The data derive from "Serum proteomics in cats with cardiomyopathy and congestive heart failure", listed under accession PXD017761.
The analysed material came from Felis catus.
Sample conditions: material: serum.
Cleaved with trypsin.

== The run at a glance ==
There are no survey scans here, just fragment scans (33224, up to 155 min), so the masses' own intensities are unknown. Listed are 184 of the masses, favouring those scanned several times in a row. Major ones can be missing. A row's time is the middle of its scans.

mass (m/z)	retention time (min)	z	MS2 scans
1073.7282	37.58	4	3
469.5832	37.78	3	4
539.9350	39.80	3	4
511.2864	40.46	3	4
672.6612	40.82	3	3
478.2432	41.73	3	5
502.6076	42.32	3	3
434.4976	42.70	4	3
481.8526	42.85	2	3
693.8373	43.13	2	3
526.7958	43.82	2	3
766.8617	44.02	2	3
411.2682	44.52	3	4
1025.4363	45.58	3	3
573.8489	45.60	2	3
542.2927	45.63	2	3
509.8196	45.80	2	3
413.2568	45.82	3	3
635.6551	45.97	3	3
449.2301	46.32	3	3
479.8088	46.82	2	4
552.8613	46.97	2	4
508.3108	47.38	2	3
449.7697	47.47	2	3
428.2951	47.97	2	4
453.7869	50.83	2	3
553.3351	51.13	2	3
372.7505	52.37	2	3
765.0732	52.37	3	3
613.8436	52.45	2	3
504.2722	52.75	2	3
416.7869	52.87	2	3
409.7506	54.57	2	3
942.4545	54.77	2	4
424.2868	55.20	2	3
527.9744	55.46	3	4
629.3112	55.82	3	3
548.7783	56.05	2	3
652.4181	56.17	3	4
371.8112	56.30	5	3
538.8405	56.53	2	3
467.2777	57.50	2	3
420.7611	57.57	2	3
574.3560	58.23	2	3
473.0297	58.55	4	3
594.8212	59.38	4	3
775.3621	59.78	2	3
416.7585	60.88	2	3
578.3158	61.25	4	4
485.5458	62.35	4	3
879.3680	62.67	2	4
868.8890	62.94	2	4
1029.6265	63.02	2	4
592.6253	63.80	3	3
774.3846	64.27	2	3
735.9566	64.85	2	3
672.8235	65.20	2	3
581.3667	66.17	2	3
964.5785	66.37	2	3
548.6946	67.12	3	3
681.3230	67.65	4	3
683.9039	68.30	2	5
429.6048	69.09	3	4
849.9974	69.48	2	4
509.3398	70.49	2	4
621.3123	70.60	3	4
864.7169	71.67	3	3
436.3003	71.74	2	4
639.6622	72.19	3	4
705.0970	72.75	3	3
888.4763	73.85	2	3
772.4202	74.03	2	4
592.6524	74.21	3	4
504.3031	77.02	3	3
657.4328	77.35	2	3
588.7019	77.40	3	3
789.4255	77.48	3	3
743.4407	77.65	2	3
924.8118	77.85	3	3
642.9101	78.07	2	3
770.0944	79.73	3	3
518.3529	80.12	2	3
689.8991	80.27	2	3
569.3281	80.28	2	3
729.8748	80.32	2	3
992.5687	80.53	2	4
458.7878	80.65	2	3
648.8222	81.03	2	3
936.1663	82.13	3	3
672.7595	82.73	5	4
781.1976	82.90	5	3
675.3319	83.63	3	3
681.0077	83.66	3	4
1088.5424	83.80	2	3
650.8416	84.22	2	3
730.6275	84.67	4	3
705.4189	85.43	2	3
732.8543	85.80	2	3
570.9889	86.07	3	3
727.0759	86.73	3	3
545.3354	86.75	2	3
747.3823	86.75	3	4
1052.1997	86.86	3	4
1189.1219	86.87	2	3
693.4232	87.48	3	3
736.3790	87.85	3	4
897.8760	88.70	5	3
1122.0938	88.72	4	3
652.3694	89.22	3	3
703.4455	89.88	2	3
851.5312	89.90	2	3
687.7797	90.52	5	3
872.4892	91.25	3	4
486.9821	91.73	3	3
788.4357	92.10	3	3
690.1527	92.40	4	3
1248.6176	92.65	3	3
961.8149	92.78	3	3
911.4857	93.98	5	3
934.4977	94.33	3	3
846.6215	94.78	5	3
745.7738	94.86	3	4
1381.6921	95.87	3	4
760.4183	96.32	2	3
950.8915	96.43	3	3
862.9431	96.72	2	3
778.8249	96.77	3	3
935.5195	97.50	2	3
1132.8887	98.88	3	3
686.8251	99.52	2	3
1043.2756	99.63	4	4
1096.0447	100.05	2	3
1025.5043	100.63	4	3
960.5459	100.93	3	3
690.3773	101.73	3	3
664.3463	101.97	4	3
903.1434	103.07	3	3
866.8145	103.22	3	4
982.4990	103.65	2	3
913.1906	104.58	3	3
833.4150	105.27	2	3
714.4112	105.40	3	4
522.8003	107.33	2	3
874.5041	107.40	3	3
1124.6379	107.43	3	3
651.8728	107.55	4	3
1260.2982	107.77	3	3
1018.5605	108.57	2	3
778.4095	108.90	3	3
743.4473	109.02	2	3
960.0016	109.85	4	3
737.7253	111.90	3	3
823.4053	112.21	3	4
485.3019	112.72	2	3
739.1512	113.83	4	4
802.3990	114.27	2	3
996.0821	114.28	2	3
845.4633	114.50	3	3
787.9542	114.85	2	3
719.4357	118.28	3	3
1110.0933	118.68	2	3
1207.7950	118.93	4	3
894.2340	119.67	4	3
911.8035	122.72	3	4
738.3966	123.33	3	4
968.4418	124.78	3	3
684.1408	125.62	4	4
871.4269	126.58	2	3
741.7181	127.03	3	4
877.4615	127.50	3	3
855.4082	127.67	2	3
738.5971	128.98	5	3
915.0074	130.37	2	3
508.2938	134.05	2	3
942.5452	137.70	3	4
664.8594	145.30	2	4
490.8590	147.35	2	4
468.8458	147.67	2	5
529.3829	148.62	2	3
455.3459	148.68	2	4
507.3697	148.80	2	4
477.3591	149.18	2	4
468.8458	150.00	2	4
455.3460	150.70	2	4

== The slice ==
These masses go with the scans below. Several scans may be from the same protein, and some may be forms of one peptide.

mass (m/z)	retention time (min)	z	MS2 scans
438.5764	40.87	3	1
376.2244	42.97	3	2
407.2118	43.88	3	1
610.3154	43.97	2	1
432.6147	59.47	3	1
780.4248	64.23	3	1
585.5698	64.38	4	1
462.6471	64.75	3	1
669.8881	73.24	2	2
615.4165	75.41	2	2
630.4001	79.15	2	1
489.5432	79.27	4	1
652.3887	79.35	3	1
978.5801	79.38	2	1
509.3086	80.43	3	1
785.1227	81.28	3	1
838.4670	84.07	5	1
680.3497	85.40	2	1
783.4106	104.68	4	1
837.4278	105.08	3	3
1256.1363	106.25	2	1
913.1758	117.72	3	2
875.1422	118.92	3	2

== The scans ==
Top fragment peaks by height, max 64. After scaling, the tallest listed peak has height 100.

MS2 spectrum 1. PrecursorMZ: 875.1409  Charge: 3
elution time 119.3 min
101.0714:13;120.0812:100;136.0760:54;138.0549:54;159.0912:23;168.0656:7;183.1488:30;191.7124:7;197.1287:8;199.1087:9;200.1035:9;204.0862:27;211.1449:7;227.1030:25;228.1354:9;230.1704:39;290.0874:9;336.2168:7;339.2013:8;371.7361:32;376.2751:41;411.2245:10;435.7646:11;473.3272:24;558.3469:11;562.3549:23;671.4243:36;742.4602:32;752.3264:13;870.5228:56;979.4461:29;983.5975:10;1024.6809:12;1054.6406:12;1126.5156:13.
Proposed peptides: not identified

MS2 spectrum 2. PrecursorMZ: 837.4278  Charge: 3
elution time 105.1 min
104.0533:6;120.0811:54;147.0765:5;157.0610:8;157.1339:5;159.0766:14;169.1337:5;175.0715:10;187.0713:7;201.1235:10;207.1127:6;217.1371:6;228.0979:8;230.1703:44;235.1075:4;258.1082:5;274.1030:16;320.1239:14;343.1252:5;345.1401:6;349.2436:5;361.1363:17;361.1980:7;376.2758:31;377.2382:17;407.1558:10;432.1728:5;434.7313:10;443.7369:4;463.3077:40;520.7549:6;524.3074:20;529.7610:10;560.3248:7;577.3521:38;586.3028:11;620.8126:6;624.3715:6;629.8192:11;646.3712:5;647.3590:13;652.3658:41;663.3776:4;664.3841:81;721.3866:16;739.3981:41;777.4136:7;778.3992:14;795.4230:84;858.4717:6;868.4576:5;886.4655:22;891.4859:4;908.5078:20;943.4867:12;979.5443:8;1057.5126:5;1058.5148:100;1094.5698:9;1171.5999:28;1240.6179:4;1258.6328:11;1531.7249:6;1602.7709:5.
Proposed peptides:
1. [+229.1629]-FFQSFGDLSSADAIMSNSK[+229.1629] [very high]
Source protein: a variant or close relative of Hemoglobin subunit beta-A/B (HBB, P07412)
Peak annotations: 376.2758 is y1, 463.3077 is y2, 577.3521 is y3, 664.3841 is y4, 795.4230 is y5, 908.5078 is y6, 979.5443 is y7, 1094.5698 is y8, 377.2382 is b1, 524.3074 is b2, 652.3658 is b3, 739.3981 is b4, 886.4655 is b5, 943.4867 is b6, 1058.5148 is b7, 1171.5999 is b8, 1258.6328 is b9, 1531.7249 is b12, 1602.7709 is b13, 560.3248 is y3-17, 646.3712 is y4-18, 647.3590 is y4-17, 777.4136 is y5-18, 778.3992 is y5-17, 891.4859 is y6-17, 721.3866 is b4-18, 868.4576 is b5-18, 1240.6179 is b9-18, 349.2436 is a1, 624.3715 is a3, 858.4717 is a5, 147.0765 is int SS-28, 157.0610 is int SS-18, 159.0766 is int SA, 175.0715 is int SS, 187.0713 is int AD, 201.1235 is int LS, 207.1127 is int SF-28, 235.1075 is int SF, 258.1082 is int ADA, 274.1030 is int SAD, 320.1239 is int FGD, 345.1401 is int SADA, 361.1363 is int SSAD, 407.1558 is int SFGD, 104.0533 is imm. M, 120.0811 is imm. F, 230.1703 is cleaved tag

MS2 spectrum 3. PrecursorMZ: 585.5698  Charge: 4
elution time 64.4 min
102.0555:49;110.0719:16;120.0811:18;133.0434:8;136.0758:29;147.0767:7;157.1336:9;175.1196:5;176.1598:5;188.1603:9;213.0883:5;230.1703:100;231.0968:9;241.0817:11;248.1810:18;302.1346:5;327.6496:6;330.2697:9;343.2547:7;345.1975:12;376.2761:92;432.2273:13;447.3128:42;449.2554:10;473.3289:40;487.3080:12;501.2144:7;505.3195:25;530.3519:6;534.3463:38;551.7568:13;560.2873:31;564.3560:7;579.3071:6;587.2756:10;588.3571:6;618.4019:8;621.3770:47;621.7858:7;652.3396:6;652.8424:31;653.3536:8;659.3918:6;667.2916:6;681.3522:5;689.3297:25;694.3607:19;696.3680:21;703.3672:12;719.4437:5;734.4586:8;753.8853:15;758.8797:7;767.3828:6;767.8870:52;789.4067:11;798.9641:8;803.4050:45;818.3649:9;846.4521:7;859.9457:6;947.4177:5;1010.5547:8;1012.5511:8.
Proposed peptides:
1. [+229.1629]-DSQEEEK[+229.1629]TEALSSAK[+229.1629] [very high]
Source protein: Gelsolin (GSN, A0ABI7X3H6)
Peak annotations: 376.2761 is y1, 447.3128 is y2, 534.3463 is y3, 621.3770 is y4, 734.4586 is y5, 345.1975 is b1, 432.2273 is b2, 560.2873 is b3, 689.3297 is b4, 818.3649 is b5, 947.4177 is b6, 652.8424 is b7^2, 703.3672 is b8^2, 767.8870 is b9^2, 803.4050 is b10^2, 859.9457 is b11^2, 694.3607 is b8-18^2, 758.8797 is b9-18^2, 213.0883 is int TE-18, 231.0968 is int TE, 302.1346 is int TEA, 487.3080 is int EK[+229.1629], 588.3571 is int EK[+229.1629]T, 659.3918 is int K[+229.1629]TEA, 102.0555 is imm. E, 230.1703 is cleaved tag

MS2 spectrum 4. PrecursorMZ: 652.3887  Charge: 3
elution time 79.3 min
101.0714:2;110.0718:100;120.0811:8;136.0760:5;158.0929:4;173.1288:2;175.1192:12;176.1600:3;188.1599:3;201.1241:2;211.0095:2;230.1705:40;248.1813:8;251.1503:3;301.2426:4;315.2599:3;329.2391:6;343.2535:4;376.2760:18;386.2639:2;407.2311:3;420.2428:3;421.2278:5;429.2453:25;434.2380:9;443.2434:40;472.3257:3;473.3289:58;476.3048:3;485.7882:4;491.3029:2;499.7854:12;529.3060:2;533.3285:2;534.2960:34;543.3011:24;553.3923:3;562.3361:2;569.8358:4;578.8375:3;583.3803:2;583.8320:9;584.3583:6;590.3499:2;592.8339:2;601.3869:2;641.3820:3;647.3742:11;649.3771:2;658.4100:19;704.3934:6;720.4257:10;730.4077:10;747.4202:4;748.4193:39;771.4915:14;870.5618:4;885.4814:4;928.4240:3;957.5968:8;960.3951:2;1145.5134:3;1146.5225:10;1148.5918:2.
Proposed peptides:
1. [+229.1629]-VFGGGTHLSVLGQPK[+229.1629] [very high]
Source protein: Ig lambda variable (A0A291NH88)
Peak annotations: 376.2760 is y1, 473.3289 is y2, 601.3869 is y3, 658.4100 is y4, 771.4915 is y5, 870.5618 is y6, 957.5968 is y7, 329.2391 is b1, 476.3048 is b2, 533.3285 is b3, 590.3499 is b4, 647.3742 is b5, 748.4193 is b6, 885.4814 is b7, 443.2434 is b7^2, 499.7854 is b8^2, 543.3011 is b9^2, 592.8339 is b10^2, 649.3771 is b11^2, 583.3803 is y3-18, 584.3583 is y3-17, 641.3820 is y4-17, 730.4077 is b6-18, 434.2380 is b7-18^2, 534.2960 is b9-18^2, 583.8320 is b10-18^2, 301.2426 is a1, 720.4257 is a6, 173.1288 is int LS-28, 201.1241 is int LS, 251.1503 is int HL, 101.0714 is imm. Q, 110.0718 is imm. H, 120.0811 is imm. F, 230.1705 is cleaved tag

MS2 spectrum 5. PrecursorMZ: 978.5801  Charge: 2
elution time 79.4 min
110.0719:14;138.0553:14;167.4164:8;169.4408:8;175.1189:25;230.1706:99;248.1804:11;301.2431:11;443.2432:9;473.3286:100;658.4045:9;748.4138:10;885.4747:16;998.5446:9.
Proposed peptides:
1. [+229.1629]-VFGGGTHLSVLGQPK[+229.1629] selected as M+1 [high]
Source protein: Ig lambda variable (A0A291NH88)
Peak annotations: 473.3286 is y2, 658.4045 is y4, 748.4138 is b6, 885.4747 is b7, 443.2432 is b7^2, 998.5446 is b8, 301.2431 is a1, 110.0719 is imm. H, 230.1706 is cleaved tag

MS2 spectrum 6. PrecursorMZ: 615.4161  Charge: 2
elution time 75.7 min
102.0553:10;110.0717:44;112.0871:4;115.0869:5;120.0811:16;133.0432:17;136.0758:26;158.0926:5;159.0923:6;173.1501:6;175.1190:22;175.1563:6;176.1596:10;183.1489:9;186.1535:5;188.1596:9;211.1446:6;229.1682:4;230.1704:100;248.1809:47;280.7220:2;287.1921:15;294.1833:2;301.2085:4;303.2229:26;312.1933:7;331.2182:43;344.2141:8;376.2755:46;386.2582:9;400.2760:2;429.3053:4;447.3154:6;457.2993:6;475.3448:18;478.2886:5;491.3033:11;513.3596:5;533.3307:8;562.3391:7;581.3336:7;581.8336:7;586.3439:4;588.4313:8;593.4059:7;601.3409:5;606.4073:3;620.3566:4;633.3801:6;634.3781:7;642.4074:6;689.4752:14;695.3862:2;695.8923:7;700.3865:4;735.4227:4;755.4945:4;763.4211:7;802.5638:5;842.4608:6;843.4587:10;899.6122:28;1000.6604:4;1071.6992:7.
Proposed peptides:
1. [+229.1629]-TPITIVK[+229.1629] [very high]
Source protein: Gelsolin (GSN, A0ABI7X3H6)
Peak annotations: 376.2755 is y1, 475.3448 is y2, 588.4313 is y3, 689.4752 is y4, 802.5638 is y5, 899.6122 is y6, 331.2182 is b1, 642.4074 is b4, 755.4945 is b5, 303.2229 is a1, 400.2760 is a2, 513.3596 is a3, 606.4073 is parent-18^2, 294.1833 is int PIT-18, 312.1933 is int PIT, 230.1704 is cleaved tag

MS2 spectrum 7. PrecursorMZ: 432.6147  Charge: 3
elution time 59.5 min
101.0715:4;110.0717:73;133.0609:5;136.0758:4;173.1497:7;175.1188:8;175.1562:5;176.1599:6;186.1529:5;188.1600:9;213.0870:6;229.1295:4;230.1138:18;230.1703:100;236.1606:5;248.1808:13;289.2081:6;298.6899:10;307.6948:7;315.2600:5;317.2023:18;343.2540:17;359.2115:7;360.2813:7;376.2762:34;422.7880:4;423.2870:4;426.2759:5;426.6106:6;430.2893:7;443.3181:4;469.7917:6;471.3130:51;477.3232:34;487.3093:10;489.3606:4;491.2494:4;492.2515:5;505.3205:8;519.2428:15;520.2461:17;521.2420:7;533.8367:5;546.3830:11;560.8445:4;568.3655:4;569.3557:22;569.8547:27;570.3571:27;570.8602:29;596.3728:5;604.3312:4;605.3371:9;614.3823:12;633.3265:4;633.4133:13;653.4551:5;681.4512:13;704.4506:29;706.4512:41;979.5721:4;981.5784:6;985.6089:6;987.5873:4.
Proposed peptides:
1. [+229.1629]-LQPLHTK[+229.1629] selected as M+1 [very high]
Source protein: Insulin-like growth factor-binding protein 3 (IGFBP3, A0ABI7X3Y3)
Peak annotations: 376.2762 is y1, 477.3232 is y2, 614.3823 is y3, 307.6948 is y3^2, 343.2540 is b1, 471.3130 is b2, 568.3655 is b3, 681.4512 is b4, 596.3728 is y3-18, 298.6899 is y3-18^2, 315.2600 is a1, 443.3181 is a2, 653.4551 is a4, 426.2759 is parent-18^3, 101.0715 is imm. Q, 110.0717 is imm. H, 230.1703 is cleaved tag, 426.6106 is parent-18^3 iso1

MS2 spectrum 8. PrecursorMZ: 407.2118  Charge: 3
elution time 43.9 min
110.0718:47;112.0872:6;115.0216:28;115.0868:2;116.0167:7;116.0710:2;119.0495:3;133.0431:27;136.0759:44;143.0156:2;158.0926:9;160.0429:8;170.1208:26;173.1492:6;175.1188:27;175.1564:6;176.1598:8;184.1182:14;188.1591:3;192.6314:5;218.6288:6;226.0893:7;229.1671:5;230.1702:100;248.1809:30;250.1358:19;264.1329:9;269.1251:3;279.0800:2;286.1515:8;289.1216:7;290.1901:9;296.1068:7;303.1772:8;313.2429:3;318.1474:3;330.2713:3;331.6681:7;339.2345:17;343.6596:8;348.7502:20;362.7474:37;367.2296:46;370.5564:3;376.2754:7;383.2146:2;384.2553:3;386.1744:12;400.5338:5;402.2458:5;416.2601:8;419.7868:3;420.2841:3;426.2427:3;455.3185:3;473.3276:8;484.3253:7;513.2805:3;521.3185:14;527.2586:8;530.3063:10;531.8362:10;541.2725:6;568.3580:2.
Proposed peptides:
1. [+229.1629]-HC[+57.0215]YNIQR [very high]
Source protein: Complement factor properdin (CFP, A0ABI7W0Q3)
Peak annotations: 175.1188 is y1, 303.1772 is y2, 416.2601 is y3, 530.3063 is y4, 367.2296 is b1, 184.1182 is b1^2, 527.2586 is b2, 264.1329 is b2^2, 158.0926 is y1-17, 286.1515 is y2-17, 513.2805 is y4-17, 339.2345 is a1, 110.0718 is imm. H, 112.0872 is imm. R-17, 133.0431 is imm. C(cam), 136.0759 is imm. Y, 230.1702 is cleaved tag

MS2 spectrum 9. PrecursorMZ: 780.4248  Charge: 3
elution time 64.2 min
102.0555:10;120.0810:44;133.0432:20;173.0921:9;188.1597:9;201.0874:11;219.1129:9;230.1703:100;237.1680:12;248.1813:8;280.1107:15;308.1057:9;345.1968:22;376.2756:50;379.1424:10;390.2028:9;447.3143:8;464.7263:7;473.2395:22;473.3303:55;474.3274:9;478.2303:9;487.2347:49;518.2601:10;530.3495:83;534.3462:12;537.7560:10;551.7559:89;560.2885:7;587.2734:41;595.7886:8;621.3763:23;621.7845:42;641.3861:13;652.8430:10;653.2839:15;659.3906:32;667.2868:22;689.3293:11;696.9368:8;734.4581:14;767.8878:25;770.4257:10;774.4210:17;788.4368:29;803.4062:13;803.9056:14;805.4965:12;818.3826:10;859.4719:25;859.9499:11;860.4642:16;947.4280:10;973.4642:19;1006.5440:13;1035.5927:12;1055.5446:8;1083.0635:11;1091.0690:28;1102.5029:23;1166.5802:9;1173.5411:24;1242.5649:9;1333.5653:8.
The same neutral mass as scan 3, at another charge and at about the same time. Recurring here: scan 3's b9^2, b10^2, b11^2, y1, y2, y3, y4 and y5.
Proposed peptides:
1. [+229.1629]-DSQEEEK[+229.1629]TEALSSAK[+229.1629] [very high]
Source protein: Gelsolin (GSN, A0ABI7X3H6)
Peak annotations: 376.2756 is y1, 447.3143 is y2, 534.3462 is y3, 621.3763 is y4, 734.4581 is y5, 805.4965 is y6, 1035.5927 is y8, 696.9368 is y9^2, 345.1968 is b1, 560.2885 is b3, 689.3293 is b4, 818.3826 is b5, 947.4280 is b6, 652.8430 is b7^2, 767.8878 is b9^2, 803.4062 is b10^2, 859.9499 is b11^2, 774.4210 is parent-18^3, 659.3906 is int K[+229.1629]TEA, 102.0555 is imm. E, 230.1703 is cleaved tag, 803.9056 is b10^2 iso1

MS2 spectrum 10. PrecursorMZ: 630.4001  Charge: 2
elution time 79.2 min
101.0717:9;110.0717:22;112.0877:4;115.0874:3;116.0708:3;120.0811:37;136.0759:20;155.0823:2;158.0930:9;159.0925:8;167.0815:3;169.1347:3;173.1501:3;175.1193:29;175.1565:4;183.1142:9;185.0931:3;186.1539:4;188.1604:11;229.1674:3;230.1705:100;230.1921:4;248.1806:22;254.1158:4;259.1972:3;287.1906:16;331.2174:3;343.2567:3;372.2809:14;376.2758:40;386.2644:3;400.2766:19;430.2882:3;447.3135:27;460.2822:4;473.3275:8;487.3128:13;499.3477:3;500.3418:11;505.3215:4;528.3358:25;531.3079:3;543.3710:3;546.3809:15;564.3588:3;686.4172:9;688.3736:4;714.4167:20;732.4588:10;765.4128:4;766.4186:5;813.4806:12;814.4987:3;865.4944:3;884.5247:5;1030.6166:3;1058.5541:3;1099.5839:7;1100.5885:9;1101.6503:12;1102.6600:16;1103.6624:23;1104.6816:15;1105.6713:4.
Proposed peptides:
1. [+229.1629]-GLQWVAK[+229.1629] [very high]
Source protein: IgH variable region (A0A291NGT3)
Peak annotations: 376.2758 is y1, 447.3135 is y2, 546.3809 is y3, 732.4588 is y4, 487.3128 is y6^2, 287.1906 is b1, 400.2766 is b2, 528.3358 is b3, 714.4167 is b4, 813.4806 is b5, 884.5247 is b6, 430.2882 is y2-17, 259.1972 is a1, 372.2809 is a2, 500.3418 is a3, 686.4172 is a4, 101.0717 is imm. Q, 159.0925 is imm. W, 230.1705 is cleaved tag

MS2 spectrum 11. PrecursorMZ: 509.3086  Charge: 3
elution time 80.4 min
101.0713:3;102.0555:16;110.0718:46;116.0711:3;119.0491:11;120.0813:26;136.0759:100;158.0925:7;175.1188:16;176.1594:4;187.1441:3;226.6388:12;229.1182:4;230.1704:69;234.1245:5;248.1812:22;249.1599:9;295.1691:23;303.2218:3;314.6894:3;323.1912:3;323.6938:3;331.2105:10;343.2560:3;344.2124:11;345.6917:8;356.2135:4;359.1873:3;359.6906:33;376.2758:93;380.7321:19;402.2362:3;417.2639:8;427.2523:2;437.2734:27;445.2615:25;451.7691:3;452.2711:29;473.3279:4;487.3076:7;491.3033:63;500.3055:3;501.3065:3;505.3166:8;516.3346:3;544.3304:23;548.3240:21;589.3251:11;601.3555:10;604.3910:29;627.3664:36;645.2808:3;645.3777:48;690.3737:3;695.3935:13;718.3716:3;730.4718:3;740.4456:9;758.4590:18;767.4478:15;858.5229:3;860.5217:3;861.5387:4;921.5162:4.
Proposed peptides: none found

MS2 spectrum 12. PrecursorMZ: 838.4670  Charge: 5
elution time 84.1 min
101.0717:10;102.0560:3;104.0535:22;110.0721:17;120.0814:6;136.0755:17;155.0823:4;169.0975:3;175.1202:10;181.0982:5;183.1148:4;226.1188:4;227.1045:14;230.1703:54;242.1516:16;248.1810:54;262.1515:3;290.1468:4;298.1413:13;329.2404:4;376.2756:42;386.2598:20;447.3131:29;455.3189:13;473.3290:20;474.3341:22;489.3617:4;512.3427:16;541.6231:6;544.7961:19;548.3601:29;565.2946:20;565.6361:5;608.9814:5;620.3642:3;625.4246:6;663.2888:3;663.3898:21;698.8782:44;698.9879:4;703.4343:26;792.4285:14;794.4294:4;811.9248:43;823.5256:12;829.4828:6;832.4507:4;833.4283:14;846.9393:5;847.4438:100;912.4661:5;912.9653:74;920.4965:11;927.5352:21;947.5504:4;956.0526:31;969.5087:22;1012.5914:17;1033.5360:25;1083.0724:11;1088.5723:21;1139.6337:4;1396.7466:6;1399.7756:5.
Proposed peptides:
1. [+229.1629]-ARVHVSEEGAEPEAMLQVLGPK[+229.1629]PTLPAGAEDTAK[+229.1629] selected as M+2 [high]
Source protein: Gelsolin (GSN, A0ABI7X3H6)
Peak annotations: 376.2756 is y1, 447.3131 is y2, 548.3601 is y3, 663.3898 is y4, 792.4285 is y5, 920.4965 is y7, 1088.5723 is y9, 544.7961 is y9^2, 1399.7756 is y12, 927.5352 is y14^2, 956.0526 is y15^2, 1012.5914 is y16^2, 947.5504 is y15-17^2, 226.1188 is int PAG, 298.1413 is int AEP, 512.3427 is int GPK[+229.1629], 625.4246 is int LGPK[+229.1629], 101.0717 is imm. Q, 102.0560 is imm. E, 104.0535 is imm. M, 110.0721 is imm. H, 230.1703 is cleaved tag

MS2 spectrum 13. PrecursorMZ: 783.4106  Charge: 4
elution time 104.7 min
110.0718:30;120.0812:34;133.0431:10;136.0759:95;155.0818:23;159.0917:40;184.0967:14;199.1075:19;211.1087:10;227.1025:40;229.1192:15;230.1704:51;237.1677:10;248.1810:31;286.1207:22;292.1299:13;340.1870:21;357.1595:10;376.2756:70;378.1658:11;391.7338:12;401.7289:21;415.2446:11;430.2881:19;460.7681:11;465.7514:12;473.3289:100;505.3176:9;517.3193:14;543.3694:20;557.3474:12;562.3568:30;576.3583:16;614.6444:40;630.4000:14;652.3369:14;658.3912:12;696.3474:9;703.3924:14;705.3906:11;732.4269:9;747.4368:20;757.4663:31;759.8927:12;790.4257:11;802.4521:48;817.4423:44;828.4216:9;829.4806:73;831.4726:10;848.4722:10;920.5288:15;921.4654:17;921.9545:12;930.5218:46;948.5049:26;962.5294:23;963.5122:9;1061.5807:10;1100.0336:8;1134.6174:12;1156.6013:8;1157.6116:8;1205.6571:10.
Proposed peptides:
1. [+229.1629]-VTISC[+57.0215]TGIDSYVGWYQQIPGMAPK[+229.1629] selected as M+1 [high]
Source protein: Ig lambda variable (A0A291NH88)
Peak annotations: 376.2756 is y1, 473.3289 is y2, 237.1677 is y2^2, 732.4269 is y5, 829.4806 is y6, 415.2446 is y6^2, 430.2881 is b2, 543.3694 is b3, 630.4000 is b4, 790.4257 is b5, 948.5049 is b7, 1061.5807 is b8, 286.1207 is int PGM, 357.1595 is int PGMA, 133.0431 is imm. C(cam), 136.0759 is imm. Y, 159.0917 is imm. W, 230.1704 is cleaved tag

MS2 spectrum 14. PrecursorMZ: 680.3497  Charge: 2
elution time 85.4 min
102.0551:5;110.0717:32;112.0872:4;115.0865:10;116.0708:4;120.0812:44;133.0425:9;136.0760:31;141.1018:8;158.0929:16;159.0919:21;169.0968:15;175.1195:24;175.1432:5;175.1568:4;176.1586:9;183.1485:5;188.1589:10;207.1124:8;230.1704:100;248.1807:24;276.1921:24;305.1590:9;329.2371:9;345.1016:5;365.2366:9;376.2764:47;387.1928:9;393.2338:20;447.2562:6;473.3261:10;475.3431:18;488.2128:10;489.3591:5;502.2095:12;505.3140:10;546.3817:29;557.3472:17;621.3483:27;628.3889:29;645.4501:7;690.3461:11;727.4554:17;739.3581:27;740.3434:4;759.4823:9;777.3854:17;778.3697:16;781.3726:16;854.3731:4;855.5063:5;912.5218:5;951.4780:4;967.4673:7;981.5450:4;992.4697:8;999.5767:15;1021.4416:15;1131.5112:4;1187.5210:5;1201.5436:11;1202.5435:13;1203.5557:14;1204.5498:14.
Proposed peptides:
1. [+229.1629]-YLDC[+57.0215]LGSFR [very high]
Source protein: Vitamin K-dependent protein S (PROS1, A0ABI7XN73)
Peak annotations: 175.1195 is y1, 739.3581 is y6, 854.3731 is y7, 967.4673 is y8, 393.2338 is b1, 621.3483 is b3, 781.3726 is b4, 951.4780 is b6, 158.0929 is y1-17, 305.1590 is y2-17, 365.2366 is a1, 112.0872 is imm. R-17, 120.0812 is imm. F, 133.0425 is imm. C(cam), 136.0760 is imm. Y, 230.1704 is cleaved tag

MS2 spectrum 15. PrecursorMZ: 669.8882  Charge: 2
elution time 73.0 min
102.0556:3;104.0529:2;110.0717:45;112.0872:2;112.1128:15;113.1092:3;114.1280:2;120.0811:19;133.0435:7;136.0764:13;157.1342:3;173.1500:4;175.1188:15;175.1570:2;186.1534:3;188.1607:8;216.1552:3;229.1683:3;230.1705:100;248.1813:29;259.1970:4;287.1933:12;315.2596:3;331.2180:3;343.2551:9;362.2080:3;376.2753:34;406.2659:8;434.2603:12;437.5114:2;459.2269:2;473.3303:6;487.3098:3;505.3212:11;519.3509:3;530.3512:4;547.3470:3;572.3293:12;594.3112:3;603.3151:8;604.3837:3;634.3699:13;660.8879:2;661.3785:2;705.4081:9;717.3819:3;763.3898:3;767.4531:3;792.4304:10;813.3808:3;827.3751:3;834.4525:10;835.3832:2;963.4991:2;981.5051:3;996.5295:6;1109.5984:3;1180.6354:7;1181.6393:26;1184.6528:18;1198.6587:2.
Proposed peptides:
1. [+229.1629]-GFLSAEEK[+229.1629] [very high]
Source protein: a variant or close relative of Hemoglobin subunit beta-A/B (HBB, P07412)
Peak annotations: 376.2753 is y1, 505.3212 is y2, 792.4304 is y5, 287.1933 is b1, 434.2603 is b2, 547.3470 is b3, 634.3699 is b4, 705.4081 is b5, 834.4525 is b6, 963.4991 is b7, 487.3098 is y2-18, 259.1970 is a1, 406.2659 is a2, 519.3509 is a3, 660.8879 is parent-18^2, 661.3785 is parent-17^2, 102.0556 is imm. E, 120.0811 is imm. F, 230.1705 is cleaved tag

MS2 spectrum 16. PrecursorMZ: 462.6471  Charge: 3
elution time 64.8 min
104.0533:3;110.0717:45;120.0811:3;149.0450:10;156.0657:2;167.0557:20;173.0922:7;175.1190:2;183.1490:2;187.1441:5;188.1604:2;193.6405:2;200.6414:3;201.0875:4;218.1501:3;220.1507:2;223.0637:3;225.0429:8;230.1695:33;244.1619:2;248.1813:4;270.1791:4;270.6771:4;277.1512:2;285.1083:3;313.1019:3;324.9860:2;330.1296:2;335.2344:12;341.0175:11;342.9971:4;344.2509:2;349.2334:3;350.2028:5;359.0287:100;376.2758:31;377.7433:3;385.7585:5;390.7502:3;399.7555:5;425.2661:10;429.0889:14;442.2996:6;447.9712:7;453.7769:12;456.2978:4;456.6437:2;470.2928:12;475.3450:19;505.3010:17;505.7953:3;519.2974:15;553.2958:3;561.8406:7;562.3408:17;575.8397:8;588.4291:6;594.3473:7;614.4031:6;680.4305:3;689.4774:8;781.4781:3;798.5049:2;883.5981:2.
Relative to scan 6, this peptide measures about 156.10 Da heavier. Shared peaks include that scan's y1, y2, y3 and y4. Shifted by that mass: scan 6's b4 to 798.5049 (b5 here).
Proposed peptides:
1. [+229.1629]-RTPITIVK[+229.1629] [very high]
Source protein: Gelsolin (GSN, A0ABI7X3H6)
Peak annotations: 376.2758 is y1, 475.3450 is y2, 588.4291 is y3, 689.4774 is y4, 193.6405 is b1^2, 244.1619 is b2^2, 349.2334 is b4^2, 798.5049 is b5, 399.7555 is b5^2, 456.2978 is b6^2, 470.2928 is b2-17, 680.4305 is b4-17, 781.4781 is b5-17, 390.7502 is b5-18^2, 456.6437 is parent-18^3, 230.1695 is cleaved tag

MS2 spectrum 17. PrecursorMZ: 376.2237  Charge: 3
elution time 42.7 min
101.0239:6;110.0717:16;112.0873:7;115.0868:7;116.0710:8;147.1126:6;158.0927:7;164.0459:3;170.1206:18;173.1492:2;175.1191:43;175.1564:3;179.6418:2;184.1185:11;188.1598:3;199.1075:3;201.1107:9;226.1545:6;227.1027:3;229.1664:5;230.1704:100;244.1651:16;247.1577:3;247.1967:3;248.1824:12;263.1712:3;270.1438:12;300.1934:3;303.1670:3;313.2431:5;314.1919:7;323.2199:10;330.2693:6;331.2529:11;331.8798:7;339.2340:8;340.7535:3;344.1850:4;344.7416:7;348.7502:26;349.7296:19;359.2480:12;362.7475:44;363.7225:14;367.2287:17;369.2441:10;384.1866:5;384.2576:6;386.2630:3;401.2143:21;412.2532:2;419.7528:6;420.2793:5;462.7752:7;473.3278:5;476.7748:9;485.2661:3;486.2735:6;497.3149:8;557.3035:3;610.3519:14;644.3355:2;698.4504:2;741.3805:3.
Proposed peptides: not identified

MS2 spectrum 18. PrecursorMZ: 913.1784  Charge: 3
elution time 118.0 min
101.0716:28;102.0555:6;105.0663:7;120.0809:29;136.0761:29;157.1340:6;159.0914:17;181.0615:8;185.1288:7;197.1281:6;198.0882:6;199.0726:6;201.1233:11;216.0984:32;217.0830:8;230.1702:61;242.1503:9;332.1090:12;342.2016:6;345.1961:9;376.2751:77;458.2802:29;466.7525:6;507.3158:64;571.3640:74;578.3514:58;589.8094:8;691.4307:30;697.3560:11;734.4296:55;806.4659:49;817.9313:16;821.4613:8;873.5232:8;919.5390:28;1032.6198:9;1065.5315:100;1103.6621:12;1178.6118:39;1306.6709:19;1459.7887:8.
Proposed peptides:
1. [+229.1629]-DIIYSEDLQSQLAILDIAMK[+229.1629] [very high]
Source protein: Vitamin K-dependent protein S (PROS1, A0ABI7XN73)
Peak annotations: 376.2751 is y1, 507.3158 is y2, 578.3514 is y3, 691.4307 is y4, 806.4659 is y5, 919.5390 is y6, 1032.6198 is y7, 1103.6621 is y8, 345.1961 is b1, 458.2802 is b2, 571.3640 is b3, 734.4296 is b4, 821.4613 is b5, 1065.5315 is b7, 1178.6118 is b8, 1306.6709 is b9, 157.1340 is int LA-28, 185.1288 is int LA, 198.0882 is int QS-18, 199.0726 is int SE-18, 216.0984 is int QS, 217.0830 is int SE, 242.1503 is int LQ, 332.1090 is int SED, 342.2016 is int ILD, 101.0716 is imm. Q, 102.0555 is imm. E, 136.0761 is imm. Y, 230.1702 is cleaved tag

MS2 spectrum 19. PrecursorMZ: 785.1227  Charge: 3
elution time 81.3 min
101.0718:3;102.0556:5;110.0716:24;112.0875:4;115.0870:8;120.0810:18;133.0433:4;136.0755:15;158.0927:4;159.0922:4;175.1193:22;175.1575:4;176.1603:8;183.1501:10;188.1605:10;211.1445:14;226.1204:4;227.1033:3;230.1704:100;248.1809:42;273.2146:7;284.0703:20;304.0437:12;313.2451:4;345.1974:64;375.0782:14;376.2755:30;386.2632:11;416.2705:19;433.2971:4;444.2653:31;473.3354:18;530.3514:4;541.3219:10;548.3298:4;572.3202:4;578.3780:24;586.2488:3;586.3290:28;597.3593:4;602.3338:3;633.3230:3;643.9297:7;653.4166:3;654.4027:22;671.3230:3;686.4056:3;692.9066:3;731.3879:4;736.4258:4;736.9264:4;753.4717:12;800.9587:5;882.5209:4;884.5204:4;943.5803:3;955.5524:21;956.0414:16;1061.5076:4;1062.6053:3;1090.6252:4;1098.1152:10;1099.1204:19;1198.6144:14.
Proposed peptides:
1. [+229.1629]-DVPLVESGGDLVK[+229.1629]PGGSLR [very high]
Source protein: IgH variable region (A0A291NGT3)
Peak annotations: 175.1193 is y1, 586.3290 is y6, 943.5803 is y7, 578.3780 is y9^2, 692.9066 is y12^2, 736.4258 is y13^2, 800.9587 is y14^2, 955.5524 is y17^2, 345.1974 is b1, 444.2653 is b2, 541.3219 is b3, 654.4027 is b4, 753.4717 is b5, 882.5209 is b6, 1198.6144 is b10, 884.5204 is b13^2, 158.0927 is y1-17, 416.2705 is a2, 102.0556 is imm. E, 112.0875 is imm. R-17, 230.1704 is cleaved tag, 736.9264 is y13^2 iso1

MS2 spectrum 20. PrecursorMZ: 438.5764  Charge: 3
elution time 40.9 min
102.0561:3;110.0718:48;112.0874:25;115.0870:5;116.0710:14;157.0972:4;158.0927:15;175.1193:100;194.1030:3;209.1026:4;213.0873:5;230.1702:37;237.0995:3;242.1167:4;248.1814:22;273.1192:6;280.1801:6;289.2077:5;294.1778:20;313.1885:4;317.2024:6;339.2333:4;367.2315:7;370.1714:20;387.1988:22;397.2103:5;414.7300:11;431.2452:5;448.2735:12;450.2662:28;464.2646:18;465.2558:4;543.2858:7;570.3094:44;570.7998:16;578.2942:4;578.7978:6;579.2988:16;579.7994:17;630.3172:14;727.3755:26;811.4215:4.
Proposed peptides:
1. [+229.1629]-SNRPSGVPDR [very high]
Source protein: Ig lambda variable (A0A291NH88)
Peak annotations: 175.1193 is y1, 387.1988 is y3, 194.1030 is y3^2, 543.2858 is y5, 630.3172 is y6, 727.3755 is y7, 317.2024 is b1, 431.2452 is b2, 294.1778 is b3^2, 414.7300 is b6^2, 464.2646 is b7^2, 570.3094 is b9^2, 158.0927 is y1-17, 273.1192 is y2-17, 370.1714 is y3-17, 811.4215 is b6-17, 289.2077 is a1, 157.0972 is int GV, 213.0873 is int PD, 112.0874 is imm. R-17, 230.1702 is cleaved tag

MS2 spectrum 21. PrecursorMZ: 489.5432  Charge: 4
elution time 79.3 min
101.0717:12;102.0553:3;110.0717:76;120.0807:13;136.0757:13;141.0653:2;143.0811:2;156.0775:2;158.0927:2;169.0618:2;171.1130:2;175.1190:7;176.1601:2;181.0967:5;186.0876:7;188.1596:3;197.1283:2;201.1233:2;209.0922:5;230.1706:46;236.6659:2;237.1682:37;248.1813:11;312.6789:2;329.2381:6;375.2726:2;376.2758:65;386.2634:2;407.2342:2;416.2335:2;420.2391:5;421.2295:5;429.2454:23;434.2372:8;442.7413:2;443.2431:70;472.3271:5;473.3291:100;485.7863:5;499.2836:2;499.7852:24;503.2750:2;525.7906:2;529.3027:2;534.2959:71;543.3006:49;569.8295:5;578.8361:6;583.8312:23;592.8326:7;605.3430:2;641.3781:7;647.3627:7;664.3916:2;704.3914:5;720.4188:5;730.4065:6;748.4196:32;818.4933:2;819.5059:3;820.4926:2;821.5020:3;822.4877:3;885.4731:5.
Same neutral mass as scan 4, in a different charge state and at about the same time. Recurring here: scan 4's b6, b7, b7^2, b8^2, b9^2, b10^2, y1 and y2.
Proposed peptides:
1. [+229.1629]-VFGGGTHLSVLGQPK[+229.1629] [very high]
Source protein: Ig lambda variable (A0A291NH88)
Peak annotations: 376.2758 is y1, 473.3291 is y2, 237.1682 is y2^2, 329.2381 is b1, 748.4196 is b6, 885.4731 is b7, 443.2431 is b7^2, 499.7852 is b8^2, 543.3006 is b9^2, 592.8326 is b10^2, 641.3781 is y4-17, 730.4065 is b6-18, 434.2372 is b7-18^2, 534.2959 is b9-18^2, 583.8312 is b10-18^2, 158.0927 is int GQ-28, 171.1130 is int LG, 186.0876 is int GQ, 201.1233 is int LS, 101.0717 is imm. Q, 110.0717 is imm. H, 120.0807 is imm. F, 230.1706 is cleaved tag

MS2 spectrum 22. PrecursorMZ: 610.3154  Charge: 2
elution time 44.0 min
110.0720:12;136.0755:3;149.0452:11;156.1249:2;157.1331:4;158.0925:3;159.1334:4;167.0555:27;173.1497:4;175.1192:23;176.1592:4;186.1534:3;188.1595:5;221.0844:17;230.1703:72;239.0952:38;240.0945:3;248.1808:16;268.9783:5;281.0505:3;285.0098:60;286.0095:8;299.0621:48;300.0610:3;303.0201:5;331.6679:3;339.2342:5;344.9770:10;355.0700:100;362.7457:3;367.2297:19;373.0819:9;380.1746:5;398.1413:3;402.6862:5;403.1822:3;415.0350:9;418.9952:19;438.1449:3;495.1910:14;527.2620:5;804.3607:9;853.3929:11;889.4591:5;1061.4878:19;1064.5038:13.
Proposed peptides:
1. [+229.1629]-HC[+57.0215]YNIQR [very low]
Source protein: Complement factor properdin (CFP, A0ABI7W0Q3), if the peptide is right
Peak annotations: 175.1192 is y1, 853.3929 is y6, 367.2297 is b1, 527.2620 is b2, 804.3607 is b4, 402.6862 is b4^2, 158.0925 is y1-17, 339.2342 is a1, 110.0720 is imm. H, 136.0755 is imm. Y, 230.1703 is cleaved tag

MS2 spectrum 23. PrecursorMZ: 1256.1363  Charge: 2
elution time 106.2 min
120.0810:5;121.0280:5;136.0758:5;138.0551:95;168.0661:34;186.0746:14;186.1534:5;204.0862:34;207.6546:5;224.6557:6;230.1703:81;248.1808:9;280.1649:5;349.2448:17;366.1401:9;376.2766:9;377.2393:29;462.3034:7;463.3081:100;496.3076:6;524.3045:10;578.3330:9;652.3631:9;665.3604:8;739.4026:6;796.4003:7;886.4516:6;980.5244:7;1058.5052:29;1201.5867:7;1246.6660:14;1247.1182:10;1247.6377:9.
Compared with scan 2, this peptide measures about 1.00 Da heavier. Shared peaks include that scan's b1, b2, b3, b4, b5, b7, y1 and y2. Shifted by that mass: scan 2's y7 to 980.5244.
Proposed peptides:
1. [+229.1629]-FFQSFGDLSSADAIMSN[+0.9840]SK[+229.1629] [very high]
Source protein: a variant or close relative of Hemoglobin subunit beta-A/B (HBB, P07412)
Peak annotations: 376.2766 is y1, 463.3081 is y2, 578.3330 is y3, 665.3604 is y4, 796.4003 is y5, 980.5244 is y7, 377.2393 is b1, 524.3045 is b2, 652.3631 is b3, 739.4026 is b4, 886.4516 is b5, 1058.5052 is b7, 349.2448 is a1, 496.3076 is a2, 1247.1182 is parent-18^2, 1247.6377 is parent-17^2, 120.0810 is imm. F, 230.1703 is cleaved tag

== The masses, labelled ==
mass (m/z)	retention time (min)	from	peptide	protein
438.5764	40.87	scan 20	[+229.1629]-SNRPSGVPDR	Ig lambda variable (A0A291NH88)
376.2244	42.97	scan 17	no label	-
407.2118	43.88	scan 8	[+229.1629]-HC[+57.0215]YNIQR	CFP
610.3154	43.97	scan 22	[+229.1629]-HC[+57.0215]YNIQR (only a guess)	CFP, if the peptide is right
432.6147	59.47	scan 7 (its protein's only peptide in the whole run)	[+229.1629]-LQPLHTK[+229.1629] selected as M+1	IGFBP3 (rests on one peptide)
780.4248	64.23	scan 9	[+229.1629]-DSQEEEK[+229.1629]TEALSSAK[+229.1629]	GSN
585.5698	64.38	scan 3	[+229.1629]-DSQEEEK[+229.1629]TEALSSAK[+229.1629]	GSN
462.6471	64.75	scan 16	[+229.1629]-RTPITIVK[+229.1629]	GSN
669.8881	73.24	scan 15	[+229.1629]-GFLSAEEK[+229.1629]	a variant or close relative of HBB
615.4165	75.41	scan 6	[+229.1629]-TPITIVK[+229.1629]	GSN
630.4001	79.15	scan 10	[+229.1629]-GLQWVAK[+229.1629]	IgH variable region (A0A291NGT3)
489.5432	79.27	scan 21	[+229.1629]-VFGGGTHLSVLGQPK[+229.1629]	Ig lambda variable (A0A291NH88)
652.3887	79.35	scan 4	[+229.1629]-VFGGGTHLSVLGQPK[+229.1629]	Ig lambda variable (A0A291NH88)
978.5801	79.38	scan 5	[+229.1629]-VFGGGTHLSVLGQPK[+229.1629] selected as M+1	Ig lambda variable (A0A291NH88)
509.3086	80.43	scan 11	no label	-
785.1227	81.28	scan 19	[+229.1629]-DVPLVESGGDLVK[+229.1629]PGGSLR	IgH variable region (A0A291NGT3)
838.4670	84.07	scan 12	[+229.1629]-ARVHVSEEGAEPEAMLQVLGPK[+229.1629]PTLPAGAEDTAK[+229.1629] selected as M+2	GSN
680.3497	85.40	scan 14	[+229.1629]-YLDC[+57.0215]LGSFR	PROS1
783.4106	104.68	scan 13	[+229.1629]-VTISC[+57.0215]TGIDSYVGWYQQIPGMAPK[+229.1629] selected as M+1	Ig lambda variable (A0A291NH88)
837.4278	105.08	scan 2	[+229.1629]-FFQSFGDLSSADAIMSNSK[+229.1629]	a variant or close relative of HBB
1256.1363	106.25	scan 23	[+229.1629]-FFQSFGDLSSADAIMSN[+0.9840]SK[+229.1629]	a variant or close relative of HBB
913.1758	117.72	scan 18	[+229.1629]-DIIYSEDLQSQLAILDIAMK[+229.1629]	PROS1
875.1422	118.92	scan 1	no label	-

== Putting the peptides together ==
- Scans 2, 15 and 23: 2 peptides of Hemoglobin subunit beta-A/B (HBB, P07412) or of its close relatives.
- Scans 3, 6, 9, 12 and 16: 4 peptides of Gelsolin (GSN, A0ABI7X3H6). These scans cover residues 265-298, 723-737 and 750-757 of its 791 residues.
- Scans 4, 5, 13, 20 and 21: 3 peptides of Ig lambda variable (A0A291NH88). These scans cover residues 37-60, 67-76 and 114-128 of its 186 residues.
- Scans 10 and 19: 2 peptides of IgH variable region (A0A291NGT3). These scans cover residues 20-38 and 63-69 of its 160 residues.
- Scans 14 and 18: 2 peptides of Vitamin K-dependent protein S (PROS1, A0ABI7XN73). These scans cover residues 127-135 and 634-653 of its 717 residues.